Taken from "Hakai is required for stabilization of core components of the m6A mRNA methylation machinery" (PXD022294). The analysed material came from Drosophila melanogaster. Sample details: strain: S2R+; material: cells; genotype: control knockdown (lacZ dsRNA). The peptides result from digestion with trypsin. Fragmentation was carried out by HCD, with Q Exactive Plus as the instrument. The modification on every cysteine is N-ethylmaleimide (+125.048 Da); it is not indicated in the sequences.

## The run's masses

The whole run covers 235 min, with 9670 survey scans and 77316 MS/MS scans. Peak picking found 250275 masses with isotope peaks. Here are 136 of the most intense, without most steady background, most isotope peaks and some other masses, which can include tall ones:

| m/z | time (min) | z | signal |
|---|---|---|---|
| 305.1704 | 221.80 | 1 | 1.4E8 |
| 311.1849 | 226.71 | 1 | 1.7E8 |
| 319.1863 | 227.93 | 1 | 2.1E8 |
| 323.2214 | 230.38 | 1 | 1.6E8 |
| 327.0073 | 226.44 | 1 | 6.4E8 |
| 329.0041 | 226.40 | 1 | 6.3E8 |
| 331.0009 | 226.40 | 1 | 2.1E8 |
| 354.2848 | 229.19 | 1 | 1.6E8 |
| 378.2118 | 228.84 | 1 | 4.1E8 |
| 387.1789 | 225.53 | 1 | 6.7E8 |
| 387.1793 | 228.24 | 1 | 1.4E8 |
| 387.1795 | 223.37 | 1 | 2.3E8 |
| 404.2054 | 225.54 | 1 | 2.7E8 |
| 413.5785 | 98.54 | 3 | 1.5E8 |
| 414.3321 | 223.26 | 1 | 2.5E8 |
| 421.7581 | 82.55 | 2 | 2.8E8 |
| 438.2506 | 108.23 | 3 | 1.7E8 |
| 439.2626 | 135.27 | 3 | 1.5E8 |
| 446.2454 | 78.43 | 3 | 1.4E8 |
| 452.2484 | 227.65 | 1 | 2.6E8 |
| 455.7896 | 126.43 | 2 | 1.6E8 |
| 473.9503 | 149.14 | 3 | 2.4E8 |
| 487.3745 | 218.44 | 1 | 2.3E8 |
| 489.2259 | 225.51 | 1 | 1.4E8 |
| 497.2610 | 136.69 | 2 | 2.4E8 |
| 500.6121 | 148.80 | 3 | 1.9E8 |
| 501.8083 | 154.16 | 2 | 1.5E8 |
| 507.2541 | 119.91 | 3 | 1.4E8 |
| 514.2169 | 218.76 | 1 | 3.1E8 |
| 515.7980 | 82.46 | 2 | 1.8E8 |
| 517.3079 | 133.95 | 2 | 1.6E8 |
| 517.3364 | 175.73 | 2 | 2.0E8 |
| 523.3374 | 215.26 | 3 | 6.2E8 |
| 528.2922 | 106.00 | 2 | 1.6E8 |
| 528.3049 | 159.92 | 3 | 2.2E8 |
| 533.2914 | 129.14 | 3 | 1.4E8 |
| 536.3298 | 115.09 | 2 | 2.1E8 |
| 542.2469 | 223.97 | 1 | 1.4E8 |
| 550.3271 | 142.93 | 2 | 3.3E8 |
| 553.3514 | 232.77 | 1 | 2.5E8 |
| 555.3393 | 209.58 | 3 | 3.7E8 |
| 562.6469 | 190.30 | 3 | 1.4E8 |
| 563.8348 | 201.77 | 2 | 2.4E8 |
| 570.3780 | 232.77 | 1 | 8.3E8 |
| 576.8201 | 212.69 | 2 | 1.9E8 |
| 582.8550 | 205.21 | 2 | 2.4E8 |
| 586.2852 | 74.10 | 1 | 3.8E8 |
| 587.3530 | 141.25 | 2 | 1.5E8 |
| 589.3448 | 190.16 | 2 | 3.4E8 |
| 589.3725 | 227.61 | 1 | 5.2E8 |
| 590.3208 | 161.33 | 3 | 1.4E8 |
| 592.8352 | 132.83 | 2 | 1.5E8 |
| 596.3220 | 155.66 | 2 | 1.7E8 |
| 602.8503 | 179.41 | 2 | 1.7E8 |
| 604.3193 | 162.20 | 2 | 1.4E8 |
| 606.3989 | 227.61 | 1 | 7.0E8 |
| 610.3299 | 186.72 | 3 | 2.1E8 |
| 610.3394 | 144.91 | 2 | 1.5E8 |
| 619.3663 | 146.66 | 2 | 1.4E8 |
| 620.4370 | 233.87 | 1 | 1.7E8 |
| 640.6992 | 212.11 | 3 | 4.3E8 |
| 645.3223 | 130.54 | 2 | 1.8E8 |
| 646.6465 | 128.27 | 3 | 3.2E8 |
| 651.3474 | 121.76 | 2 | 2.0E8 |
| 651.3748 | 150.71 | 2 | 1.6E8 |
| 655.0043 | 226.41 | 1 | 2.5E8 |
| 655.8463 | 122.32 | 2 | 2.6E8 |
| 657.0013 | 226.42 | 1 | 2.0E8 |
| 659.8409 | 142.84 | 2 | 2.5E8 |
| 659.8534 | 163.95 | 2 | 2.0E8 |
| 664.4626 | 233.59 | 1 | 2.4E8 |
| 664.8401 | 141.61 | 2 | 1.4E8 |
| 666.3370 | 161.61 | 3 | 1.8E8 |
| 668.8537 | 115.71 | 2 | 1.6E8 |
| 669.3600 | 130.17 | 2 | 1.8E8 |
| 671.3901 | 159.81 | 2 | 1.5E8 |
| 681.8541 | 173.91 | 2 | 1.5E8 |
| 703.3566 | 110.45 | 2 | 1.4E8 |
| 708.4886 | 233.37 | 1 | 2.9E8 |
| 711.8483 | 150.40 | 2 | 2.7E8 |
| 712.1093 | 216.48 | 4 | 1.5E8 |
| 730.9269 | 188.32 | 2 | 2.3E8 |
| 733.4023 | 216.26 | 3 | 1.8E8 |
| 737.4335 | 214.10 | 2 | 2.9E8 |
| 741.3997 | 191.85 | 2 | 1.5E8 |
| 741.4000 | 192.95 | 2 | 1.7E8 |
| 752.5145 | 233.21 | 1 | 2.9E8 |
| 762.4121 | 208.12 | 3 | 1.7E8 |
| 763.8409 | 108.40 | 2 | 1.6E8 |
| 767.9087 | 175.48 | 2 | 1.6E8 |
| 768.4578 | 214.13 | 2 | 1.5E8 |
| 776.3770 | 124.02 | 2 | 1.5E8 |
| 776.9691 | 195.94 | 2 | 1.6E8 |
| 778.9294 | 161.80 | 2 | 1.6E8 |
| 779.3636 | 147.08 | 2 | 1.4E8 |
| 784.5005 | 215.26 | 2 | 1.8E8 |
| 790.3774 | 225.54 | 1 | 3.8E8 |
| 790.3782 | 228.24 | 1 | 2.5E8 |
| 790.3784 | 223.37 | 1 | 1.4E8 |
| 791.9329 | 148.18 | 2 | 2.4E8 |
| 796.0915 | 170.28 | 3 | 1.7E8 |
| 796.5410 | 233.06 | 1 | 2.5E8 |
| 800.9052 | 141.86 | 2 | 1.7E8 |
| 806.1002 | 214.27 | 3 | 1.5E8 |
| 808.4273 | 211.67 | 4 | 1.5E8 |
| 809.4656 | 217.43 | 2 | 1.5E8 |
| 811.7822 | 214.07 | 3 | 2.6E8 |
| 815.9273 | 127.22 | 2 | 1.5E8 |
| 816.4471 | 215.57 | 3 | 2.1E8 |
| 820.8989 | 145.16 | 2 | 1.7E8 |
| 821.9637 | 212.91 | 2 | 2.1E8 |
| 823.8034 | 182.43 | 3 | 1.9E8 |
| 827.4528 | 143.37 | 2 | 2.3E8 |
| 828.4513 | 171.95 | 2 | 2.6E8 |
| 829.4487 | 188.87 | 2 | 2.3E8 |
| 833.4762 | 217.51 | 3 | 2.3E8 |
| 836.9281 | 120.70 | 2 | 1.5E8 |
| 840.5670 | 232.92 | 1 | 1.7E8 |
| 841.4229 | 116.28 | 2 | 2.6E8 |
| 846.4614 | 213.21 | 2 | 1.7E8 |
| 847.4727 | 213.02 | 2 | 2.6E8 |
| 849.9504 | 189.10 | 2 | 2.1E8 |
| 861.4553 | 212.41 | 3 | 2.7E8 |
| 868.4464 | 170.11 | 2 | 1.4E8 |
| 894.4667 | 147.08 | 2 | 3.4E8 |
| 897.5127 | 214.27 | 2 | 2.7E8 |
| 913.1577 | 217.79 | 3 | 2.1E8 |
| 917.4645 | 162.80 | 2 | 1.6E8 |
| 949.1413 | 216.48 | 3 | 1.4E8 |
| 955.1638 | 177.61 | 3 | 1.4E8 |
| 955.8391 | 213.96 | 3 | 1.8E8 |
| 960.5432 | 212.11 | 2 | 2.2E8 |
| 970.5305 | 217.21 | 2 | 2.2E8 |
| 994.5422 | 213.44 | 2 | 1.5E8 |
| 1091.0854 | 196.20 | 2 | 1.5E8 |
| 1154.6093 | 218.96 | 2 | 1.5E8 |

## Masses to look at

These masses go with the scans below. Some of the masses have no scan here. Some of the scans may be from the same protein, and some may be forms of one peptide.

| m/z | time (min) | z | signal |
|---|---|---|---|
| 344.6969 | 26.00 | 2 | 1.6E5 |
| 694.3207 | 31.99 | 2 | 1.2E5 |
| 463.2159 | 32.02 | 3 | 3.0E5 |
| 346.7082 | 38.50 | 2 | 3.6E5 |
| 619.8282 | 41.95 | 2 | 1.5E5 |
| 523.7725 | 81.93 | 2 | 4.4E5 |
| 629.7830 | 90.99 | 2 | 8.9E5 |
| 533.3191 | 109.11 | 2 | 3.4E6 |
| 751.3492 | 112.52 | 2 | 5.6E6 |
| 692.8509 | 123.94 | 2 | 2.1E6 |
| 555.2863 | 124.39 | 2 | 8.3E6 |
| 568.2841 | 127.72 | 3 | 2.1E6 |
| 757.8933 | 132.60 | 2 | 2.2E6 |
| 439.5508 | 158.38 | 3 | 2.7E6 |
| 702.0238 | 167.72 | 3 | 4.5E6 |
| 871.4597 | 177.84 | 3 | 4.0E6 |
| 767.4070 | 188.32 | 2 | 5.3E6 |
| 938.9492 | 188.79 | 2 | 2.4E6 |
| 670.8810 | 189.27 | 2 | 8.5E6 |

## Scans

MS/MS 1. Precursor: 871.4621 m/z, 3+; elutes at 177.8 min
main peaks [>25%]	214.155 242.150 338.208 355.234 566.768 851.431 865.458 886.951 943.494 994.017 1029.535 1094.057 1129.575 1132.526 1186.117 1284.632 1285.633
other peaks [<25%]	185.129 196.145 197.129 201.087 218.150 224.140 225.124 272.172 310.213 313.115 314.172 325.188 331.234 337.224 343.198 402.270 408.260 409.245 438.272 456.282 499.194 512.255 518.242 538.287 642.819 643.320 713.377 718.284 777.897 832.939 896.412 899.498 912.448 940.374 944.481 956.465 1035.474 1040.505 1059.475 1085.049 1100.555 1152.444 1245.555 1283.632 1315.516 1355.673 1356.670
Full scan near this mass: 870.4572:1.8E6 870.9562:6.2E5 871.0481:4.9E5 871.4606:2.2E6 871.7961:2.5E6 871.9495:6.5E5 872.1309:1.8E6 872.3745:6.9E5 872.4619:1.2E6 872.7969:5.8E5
Peak annotations: y2 (218.150) | y3 (331.234) | y4 (402.270) | y14++ (713.377) | y15++ (777.897) | y16++ (851.431) | y17++ (886.951) | y18++ (943.494) | y19++ (994.017) | y20++ (1029.535) | y21++ (1094.057) | y22++ (1129.575) | y23++ (1186.117) | b2 (242.150) | b3 (355.234) | y5-NH3 (456.282) | y21-H2O++ (1085.049) | b2-H2O (224.140) | b2-NH3 (225.124) | b3-H2O (337.224) | b3-NH3 (338.208) | b4-H2O (408.260) | b4-NH3 (409.245) | b5-NH3 (538.287) | a2 (214.155) | p-H2O+++ (865.458) | internal-LA (185.129) | internal-AE (201.087) | internal-LAE (314.172)
Hits:
  QLLAEATLAFEEEGRGPQAQAALAK (prob. 0.99)

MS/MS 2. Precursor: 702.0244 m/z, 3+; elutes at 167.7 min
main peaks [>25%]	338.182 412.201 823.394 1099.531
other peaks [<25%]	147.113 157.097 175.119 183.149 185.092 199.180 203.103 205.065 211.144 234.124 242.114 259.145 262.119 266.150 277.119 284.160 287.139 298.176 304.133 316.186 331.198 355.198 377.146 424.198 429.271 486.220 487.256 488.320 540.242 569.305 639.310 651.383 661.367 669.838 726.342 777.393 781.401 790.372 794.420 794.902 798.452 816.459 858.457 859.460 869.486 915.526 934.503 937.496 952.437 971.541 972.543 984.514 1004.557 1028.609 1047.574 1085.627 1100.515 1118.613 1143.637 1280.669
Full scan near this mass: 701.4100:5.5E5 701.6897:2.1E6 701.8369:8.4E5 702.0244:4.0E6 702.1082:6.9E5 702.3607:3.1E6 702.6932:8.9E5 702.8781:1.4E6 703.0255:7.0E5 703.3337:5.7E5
Peak annotations: y1 (175.119) | y2 (338.182) | y4 (540.242) | y5 (639.310) | y6 (726.342) | y7 (823.394) | y7++ (412.201) | y8 (952.437) | b6 (794.420) | b8 (1004.557) | b10 (1280.669) | b2-NH3 (211.144) | b6-NH3 (777.393) | internal-PSV-H2O (266.150) | internal-PSV (284.160) | internal-PSVSD (486.220) | internal-PIFE (487.256)
Hits:
  VKQYQFPIFEPSVSDYR at M+1 (prob. 0.99)

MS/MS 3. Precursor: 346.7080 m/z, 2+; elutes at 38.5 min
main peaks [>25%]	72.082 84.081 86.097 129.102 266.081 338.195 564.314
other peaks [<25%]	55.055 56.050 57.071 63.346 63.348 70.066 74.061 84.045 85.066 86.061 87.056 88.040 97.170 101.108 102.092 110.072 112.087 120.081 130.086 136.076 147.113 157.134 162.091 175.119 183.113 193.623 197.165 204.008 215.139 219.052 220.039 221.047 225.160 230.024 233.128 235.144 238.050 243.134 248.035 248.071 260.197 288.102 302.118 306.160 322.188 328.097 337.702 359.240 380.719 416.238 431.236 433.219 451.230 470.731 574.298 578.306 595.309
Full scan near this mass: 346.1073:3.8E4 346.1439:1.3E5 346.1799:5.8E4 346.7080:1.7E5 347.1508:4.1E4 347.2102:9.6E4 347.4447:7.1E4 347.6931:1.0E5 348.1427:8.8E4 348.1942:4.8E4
Peak annotations: no assignments
Hits: unknown

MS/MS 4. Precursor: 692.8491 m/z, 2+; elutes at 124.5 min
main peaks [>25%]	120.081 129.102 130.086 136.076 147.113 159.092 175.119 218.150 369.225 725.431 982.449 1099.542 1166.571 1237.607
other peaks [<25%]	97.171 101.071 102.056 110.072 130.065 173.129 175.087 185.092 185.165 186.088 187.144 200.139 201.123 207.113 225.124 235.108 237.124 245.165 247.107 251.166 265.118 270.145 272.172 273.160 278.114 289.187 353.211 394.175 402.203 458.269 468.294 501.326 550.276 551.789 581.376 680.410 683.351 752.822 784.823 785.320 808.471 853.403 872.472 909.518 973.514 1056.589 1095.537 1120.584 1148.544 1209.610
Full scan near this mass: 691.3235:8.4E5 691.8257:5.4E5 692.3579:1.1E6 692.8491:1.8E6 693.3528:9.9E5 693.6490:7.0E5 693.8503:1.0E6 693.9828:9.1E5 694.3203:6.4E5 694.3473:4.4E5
Peak annotations: y1 (175.119) | y2 (272.172) | y3 (369.225) | y4 (468.294) | y5 (581.376) | y7 (725.431) | y8 (872.472) | y9 (973.514) | y10 (1120.584) | b2 (265.118) | y8-CH4SO (808.471) | y9-CH4SO (909.518) | y10-CH4SO (1056.589) | y10-H2O++ (551.789) | b2-H2O (247.107) | b3-H2O (394.175) | a2 (237.124) | imm F (120.081) | imm Y (136.076)
Hits:
  YTFTM(ox)GSIVPPR (prob. 0.99)

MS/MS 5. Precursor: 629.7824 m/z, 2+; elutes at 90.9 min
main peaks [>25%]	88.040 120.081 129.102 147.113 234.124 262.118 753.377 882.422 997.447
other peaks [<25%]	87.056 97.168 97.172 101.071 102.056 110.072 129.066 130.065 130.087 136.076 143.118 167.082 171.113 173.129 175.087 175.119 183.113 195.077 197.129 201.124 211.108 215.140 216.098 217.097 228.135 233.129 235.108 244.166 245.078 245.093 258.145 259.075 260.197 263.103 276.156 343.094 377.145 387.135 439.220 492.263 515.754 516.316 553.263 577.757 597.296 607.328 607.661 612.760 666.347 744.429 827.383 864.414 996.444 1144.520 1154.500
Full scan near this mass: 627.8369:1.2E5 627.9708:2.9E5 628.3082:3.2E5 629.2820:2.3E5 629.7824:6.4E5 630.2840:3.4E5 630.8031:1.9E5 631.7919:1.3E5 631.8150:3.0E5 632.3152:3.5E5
Peak annotations: y1 (147.113) | y2 (276.156) | y3 (439.220) | y4 (553.263) | y5 (666.347) | y6 (753.377) | y7 (882.422) | y8 (997.447) | y9 (1144.520) | b2 (262.118) | b3 (377.145) | y1-H2O (129.102) | y1-NH3 (130.087) | y2-H2O (258.145) | y7-H2O (864.414) | b2-NH3 (245.093) | a1 (87.056) | a2 (234.124) | internal-SL-CO (173.129) | internal-SL-H2O (183.113) | internal-SL (201.124) | internal-LN (228.135) | internal-FD-CO (235.108) | internal-DE (245.078) | internal-FD (263.103) | imm D (88.040) | imm E (102.056) | imm F (120.081) | imm Y (136.076)
Hits:
  NFDESLNYEK (prob. 0.99)

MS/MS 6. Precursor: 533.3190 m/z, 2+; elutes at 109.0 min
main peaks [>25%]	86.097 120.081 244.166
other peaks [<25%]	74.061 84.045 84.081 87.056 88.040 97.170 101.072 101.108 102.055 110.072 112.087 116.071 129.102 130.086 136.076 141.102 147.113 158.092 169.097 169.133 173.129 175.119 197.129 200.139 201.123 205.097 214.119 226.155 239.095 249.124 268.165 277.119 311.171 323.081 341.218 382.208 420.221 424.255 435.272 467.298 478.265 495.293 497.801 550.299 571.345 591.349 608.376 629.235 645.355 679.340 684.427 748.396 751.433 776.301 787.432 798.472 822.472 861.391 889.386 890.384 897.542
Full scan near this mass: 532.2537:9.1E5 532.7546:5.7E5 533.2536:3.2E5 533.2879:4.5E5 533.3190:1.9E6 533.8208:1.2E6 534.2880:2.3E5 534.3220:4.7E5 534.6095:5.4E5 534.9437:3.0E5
Peak annotations: y1 (147.113) | y2 (244.166) | y5 (571.345) | y6 (684.427) | y7 (798.472) | y8 (897.542) | y9++ (497.801) | b2 (169.097) | b3 (268.165) | b4 (382.208) | b5 (495.293) | b6 (608.376) | b8 (822.472) | y1-H2O (129.102) | y1-NH3 (130.086) | y2-H2O (226.155) | b5-NH3 (478.265) | b6-NH3 (591.349) | a2 (141.102) | a5 (467.298) | internal-PV-CO (169.133) | internal-PV (197.129) | internal-VN (214.119) | internal-PVN (311.171) | internal-NII (341.218) | internal-PVNI (424.255) | imm K-NH3 (84.081) | imm L/I (86.097) | imm N (87.056) | imm D (88.040) | imm K (101.108)
Hits:
  APVNIIVDPK (prob. 0.99)

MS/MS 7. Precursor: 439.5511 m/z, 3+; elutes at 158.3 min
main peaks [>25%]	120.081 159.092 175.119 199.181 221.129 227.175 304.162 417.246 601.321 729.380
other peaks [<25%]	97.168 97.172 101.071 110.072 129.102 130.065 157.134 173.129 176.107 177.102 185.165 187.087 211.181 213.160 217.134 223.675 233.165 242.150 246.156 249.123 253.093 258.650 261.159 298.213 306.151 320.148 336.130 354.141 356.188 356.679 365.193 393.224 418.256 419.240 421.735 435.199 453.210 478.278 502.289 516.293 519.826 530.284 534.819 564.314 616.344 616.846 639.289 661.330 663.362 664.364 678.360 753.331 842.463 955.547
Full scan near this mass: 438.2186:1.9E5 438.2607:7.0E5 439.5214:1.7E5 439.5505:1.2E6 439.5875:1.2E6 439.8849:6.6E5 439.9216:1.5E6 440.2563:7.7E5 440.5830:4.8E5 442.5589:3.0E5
Peak annotations: y1 (175.119) | y2 (304.162) | y3 (417.246) | y4 (564.314) | y5 (678.360) | b2 (253.093) | b3 (354.141) | b4 (453.210) | b5 (639.289) | b5++ (320.148) | b6 (753.331) | y5-NH3 (661.330) | b3-H2O (336.130) | b4-H2O (435.199) | imm H (110.072) | imm F (120.081) | imm W (159.092)
Hits:
  DHTVWNFLER (prob. 0.99)
Probable second peptide in the scan: TFLLLQAHFAR (3+, m/z 439.59): y2 (246.156) | b2 (249.123) | y3 (393.224) | y4 (530.284) | y5 (601.321) | y6 (729.380) | y7 (842.463) | y8 (955.547)

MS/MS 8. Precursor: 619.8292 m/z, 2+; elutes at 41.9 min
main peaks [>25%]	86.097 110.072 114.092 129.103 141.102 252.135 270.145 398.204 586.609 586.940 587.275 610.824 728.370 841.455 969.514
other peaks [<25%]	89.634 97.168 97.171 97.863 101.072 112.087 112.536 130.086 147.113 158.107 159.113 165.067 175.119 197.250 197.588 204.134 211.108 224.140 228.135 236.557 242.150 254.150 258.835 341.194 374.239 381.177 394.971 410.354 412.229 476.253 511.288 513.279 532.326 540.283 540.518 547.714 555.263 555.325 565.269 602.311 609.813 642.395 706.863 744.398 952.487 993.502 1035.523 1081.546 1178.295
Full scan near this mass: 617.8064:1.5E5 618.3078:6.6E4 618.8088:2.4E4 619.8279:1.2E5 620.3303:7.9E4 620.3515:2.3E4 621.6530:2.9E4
Peak annotations: no assignments
Hits: no peptide assigned

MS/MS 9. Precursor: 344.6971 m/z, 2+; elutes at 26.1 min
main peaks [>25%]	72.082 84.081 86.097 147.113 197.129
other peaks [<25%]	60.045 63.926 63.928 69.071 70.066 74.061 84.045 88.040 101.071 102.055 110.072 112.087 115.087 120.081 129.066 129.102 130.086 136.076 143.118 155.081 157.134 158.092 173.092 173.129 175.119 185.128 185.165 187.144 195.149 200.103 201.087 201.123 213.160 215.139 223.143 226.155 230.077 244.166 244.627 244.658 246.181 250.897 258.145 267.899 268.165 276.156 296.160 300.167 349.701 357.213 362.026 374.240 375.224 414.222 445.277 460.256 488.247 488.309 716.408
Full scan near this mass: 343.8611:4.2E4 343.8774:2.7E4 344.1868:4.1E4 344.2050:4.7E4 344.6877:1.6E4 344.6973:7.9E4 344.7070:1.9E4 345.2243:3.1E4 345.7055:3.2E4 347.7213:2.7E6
Peak annotations: no assignments
Hits: no confident match

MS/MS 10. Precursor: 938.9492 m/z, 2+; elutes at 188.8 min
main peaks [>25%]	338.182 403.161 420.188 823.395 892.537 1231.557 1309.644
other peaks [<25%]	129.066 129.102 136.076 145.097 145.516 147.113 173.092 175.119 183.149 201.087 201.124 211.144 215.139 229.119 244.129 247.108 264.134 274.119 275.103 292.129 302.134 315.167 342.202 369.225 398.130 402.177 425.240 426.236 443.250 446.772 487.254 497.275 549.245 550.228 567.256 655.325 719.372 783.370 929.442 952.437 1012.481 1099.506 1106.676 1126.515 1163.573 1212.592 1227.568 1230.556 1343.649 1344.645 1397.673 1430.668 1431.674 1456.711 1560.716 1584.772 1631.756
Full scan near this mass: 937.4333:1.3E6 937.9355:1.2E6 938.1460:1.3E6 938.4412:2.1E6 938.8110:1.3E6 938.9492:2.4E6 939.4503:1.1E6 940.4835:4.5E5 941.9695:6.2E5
Peak annotations: y1 (175.119) | y2 (338.182) | y7 (823.395) | y8 (952.437) | y9 (1099.506) | y10 (1212.592) | y11 (1309.644) | y11++ (655.325) | y12 (1456.711) | y13 (1584.772) | b2 (292.129) | b3 (420.188) | b4 (567.256) | b2-H2O (274.119) | b2-NH3 (275.103) | b3-H2O (402.177) | b3-NH3 (403.161) | b4-H2O (549.245) | b4-NH3 (550.228) | a2 (264.134) | p-H2O++ (929.442) | internal-PI-CO (183.149) | internal-PI (211.144) | internal-VSD (302.134) | internal-PIFE (487.254) | imm Y (136.076)
Hits:
  QYQFPIFEPSVSDYR at M+1 (prob. 0.99)

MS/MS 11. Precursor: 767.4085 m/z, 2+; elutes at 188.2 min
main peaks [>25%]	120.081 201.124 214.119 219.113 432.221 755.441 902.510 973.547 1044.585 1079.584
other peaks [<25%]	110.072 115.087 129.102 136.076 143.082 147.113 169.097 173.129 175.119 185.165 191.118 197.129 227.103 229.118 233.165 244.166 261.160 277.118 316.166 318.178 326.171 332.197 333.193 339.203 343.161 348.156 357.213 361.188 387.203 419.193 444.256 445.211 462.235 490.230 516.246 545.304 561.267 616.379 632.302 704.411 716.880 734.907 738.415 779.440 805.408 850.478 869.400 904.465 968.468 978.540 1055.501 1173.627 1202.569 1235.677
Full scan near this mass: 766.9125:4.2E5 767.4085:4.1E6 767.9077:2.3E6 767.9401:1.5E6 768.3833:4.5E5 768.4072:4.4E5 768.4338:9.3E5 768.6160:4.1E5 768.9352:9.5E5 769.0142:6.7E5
Peak annotations: y1 (147.113) | y3 (318.178) | y4 (432.221) | y5 (545.304) | y7 (755.441) | y8 (902.510) | y9 (973.547) | y10 (1044.585) | y11 (1173.627) | b2 (143.082) | b3 (214.119) | b4 (361.188) | b5 (490.230) | b6 (561.267) | b7 (632.302) | y1-H2O (129.102) | y7-NH3 (738.415) | a2 (115.087) | a4 (333.193) | a5 (462.235) | internal-AF-CO (191.118) | internal-AF (219.113) | internal-FE (277.118) | internal-AFP (316.166) | internal-AFE (348.156) | internal-AAFP (387.203) | internal-AAFE (419.193) | imm F (120.081)
Hits:
  AAAFEAAFPLLNNGK (prob. 0.99)

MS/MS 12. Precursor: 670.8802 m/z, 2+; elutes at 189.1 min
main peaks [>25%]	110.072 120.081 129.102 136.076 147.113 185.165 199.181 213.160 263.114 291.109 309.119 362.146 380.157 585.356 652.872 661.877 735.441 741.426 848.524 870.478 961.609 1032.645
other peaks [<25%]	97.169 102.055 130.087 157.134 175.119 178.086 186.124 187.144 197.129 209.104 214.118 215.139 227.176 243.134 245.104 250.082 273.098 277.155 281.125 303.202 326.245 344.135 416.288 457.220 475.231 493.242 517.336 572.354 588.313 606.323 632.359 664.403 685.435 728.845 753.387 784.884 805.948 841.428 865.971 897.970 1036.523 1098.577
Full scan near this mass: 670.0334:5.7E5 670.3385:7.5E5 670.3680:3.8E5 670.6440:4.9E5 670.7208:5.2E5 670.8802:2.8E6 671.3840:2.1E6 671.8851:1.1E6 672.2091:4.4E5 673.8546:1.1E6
Peak annotations: no assignments
Hits: unidentified

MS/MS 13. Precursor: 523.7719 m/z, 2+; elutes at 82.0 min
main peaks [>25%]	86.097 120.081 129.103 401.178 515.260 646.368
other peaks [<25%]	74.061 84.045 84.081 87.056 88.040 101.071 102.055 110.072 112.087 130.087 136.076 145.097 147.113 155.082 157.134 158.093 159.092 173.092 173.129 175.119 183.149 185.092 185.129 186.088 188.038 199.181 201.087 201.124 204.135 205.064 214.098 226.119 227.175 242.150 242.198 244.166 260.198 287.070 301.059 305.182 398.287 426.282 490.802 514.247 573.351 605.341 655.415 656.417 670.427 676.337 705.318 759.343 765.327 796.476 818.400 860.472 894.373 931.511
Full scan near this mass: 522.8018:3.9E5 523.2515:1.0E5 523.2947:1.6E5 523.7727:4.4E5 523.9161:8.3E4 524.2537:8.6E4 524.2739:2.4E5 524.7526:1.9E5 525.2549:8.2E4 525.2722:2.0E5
Peak annotations: no assignments
Hits: not identified

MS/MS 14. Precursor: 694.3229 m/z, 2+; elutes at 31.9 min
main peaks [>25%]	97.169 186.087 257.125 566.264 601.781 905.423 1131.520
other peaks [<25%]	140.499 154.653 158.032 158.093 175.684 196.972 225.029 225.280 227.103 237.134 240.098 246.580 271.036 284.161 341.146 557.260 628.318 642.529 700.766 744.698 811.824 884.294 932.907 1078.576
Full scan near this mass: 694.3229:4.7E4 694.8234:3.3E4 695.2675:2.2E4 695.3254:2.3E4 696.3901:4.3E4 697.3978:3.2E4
Peak annotations: y6 (628.318) | y8 (905.423) | y10 (1131.520) | y10++ (566.264) | y11++ (601.781) | b2 (186.087) | b3 (257.125) | y10-H2O++ (557.260) | b3-NH3 (240.098) | a2 (158.093) | internal-PE (227.103) | internal-PEN (341.146)
Hits:
  NAAPENYGSATHR (prob. 0.90)

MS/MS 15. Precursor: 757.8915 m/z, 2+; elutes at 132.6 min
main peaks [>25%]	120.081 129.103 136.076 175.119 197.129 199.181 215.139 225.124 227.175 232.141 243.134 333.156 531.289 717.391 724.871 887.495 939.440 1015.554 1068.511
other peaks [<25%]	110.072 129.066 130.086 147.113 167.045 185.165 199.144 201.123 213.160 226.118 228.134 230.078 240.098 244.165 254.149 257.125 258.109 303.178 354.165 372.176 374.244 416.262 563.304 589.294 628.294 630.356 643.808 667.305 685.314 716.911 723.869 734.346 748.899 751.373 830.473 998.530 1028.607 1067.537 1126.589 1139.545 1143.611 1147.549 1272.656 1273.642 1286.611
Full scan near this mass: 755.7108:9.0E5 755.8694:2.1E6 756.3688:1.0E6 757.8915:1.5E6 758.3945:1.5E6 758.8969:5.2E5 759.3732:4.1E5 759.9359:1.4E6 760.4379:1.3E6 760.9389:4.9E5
Peak annotations: no assignments
Hits: no confident match

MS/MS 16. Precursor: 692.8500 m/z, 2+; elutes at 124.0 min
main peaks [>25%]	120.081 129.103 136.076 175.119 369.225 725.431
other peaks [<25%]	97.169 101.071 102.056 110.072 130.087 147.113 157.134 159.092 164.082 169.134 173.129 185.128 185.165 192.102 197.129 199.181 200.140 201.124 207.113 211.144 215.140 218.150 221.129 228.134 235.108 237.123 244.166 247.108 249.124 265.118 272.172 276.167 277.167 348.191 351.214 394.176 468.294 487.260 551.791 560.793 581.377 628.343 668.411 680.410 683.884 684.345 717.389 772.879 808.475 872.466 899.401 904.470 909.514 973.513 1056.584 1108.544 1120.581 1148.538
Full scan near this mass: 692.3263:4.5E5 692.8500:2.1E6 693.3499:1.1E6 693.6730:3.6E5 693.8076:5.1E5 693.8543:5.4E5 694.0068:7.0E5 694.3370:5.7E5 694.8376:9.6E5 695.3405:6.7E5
The same precursor as scan 4 and at about the same time. Shared peaks include scan 4's y2, y3, y4, y5, y7, y8, y9 and y10.
Peak annotations: y1 (175.119) | y2 (272.172) | y3 (369.225) | y4 (468.294) | y5 (581.377) | y6 (668.411) | y7 (725.431) | y8 (872.466) | y9 (973.513) | y9++ (487.260) | y10 (1120.581) | y10++ (560.793) | b2 (265.118) | y3-H2O (351.214) | y9-CH4SO (909.514) | y10-CH4SO (1056.584) | y10-H2O++ (551.791) | b2-H2O (247.108) | b3-H2O (394.176) | b8-H2O (899.401) | a2 (237.123) | internal-VP-CO (169.134) | internal-SI-CO (173.129) | internal-VP (197.129) | internal-SI (201.124) | internal-TF-CO (221.129) | internal-TF (249.124) | imm F (120.081) | imm Y (136.076)
Hits:
  YTFTM(ox)GSIVPPR (prob. 0.99)

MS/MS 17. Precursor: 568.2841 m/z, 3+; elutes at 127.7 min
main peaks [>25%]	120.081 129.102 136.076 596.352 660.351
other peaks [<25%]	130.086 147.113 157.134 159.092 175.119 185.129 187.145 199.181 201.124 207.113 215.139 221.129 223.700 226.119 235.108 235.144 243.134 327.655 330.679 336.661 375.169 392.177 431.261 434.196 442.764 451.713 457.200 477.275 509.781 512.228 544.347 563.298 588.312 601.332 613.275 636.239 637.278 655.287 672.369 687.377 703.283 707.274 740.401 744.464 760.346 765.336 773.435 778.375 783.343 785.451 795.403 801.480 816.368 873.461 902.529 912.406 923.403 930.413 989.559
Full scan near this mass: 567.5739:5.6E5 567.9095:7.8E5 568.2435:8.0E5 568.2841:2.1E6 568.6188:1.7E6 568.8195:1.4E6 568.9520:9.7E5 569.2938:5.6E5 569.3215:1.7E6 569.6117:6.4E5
Peak annotations: y1 (175.119) | y4 (563.298) | y5 (660.351) | y5++ (330.679) | y6 (773.435) | b5 (655.287) | b6 (783.343) | b6++ (392.177) | b7 (930.413) | y5-CH4SO (596.352) | b5-H2O (637.278) | b6-H2O (765.336) | b7-H2O (912.406) | b7-NH3++ (457.200) | imm F (120.081)
Hits:
  EQHLM(ox)QFLPQM(ox)LR (prob. 0.99)

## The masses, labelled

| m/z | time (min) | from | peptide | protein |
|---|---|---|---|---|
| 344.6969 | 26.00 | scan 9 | not assigned | - |
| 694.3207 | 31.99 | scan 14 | NAAPENYGSATHR | CG6729 |
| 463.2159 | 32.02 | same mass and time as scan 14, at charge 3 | NAAPENYGSATHR | CG6729 |
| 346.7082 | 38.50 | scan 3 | not assigned | - |
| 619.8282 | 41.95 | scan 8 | not assigned | - |
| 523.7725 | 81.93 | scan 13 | not assigned | - |
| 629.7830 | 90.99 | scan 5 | NFDESLNYEK | CG6729 |
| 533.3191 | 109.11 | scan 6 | APVNIIVDPK | CG6729 |
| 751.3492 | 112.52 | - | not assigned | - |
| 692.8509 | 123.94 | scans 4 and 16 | YTFTM(ox)GSIVPPR | CG6729 |
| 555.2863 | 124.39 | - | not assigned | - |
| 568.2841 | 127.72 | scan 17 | EQHLM(ox)QFLPQM(ox)LR | CG6729 |
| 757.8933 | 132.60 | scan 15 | not assigned | - |
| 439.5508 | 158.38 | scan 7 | DHTVWNFLER | CG6729 |
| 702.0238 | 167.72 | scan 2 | VKQYQFPIFEPSVSDYR at M+1 | CG6729 |
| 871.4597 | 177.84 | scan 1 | QLLAEATLAFEEEGRGPQAQAALAK | CG6729 |
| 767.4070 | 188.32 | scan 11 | AAAFEAAFPLLNNGK | CG6729 |
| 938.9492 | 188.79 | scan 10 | QYQFPIFEPSVSDYR at M+1 | CG6729 |
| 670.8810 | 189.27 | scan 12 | not assigned | - |

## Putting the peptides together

- Scans 1, 2, 4, 5, 6, 7, 10, 11, 14, 16 and 17: 10 peptides of Nonsense-mediated mRNA decay factor SMG8 (CG6729, Q9VKQ6). These scans cover residues 154-166, 309-318, 383-392, 412-449, 532-563, 846-855 and 861-872 of its 944 residues.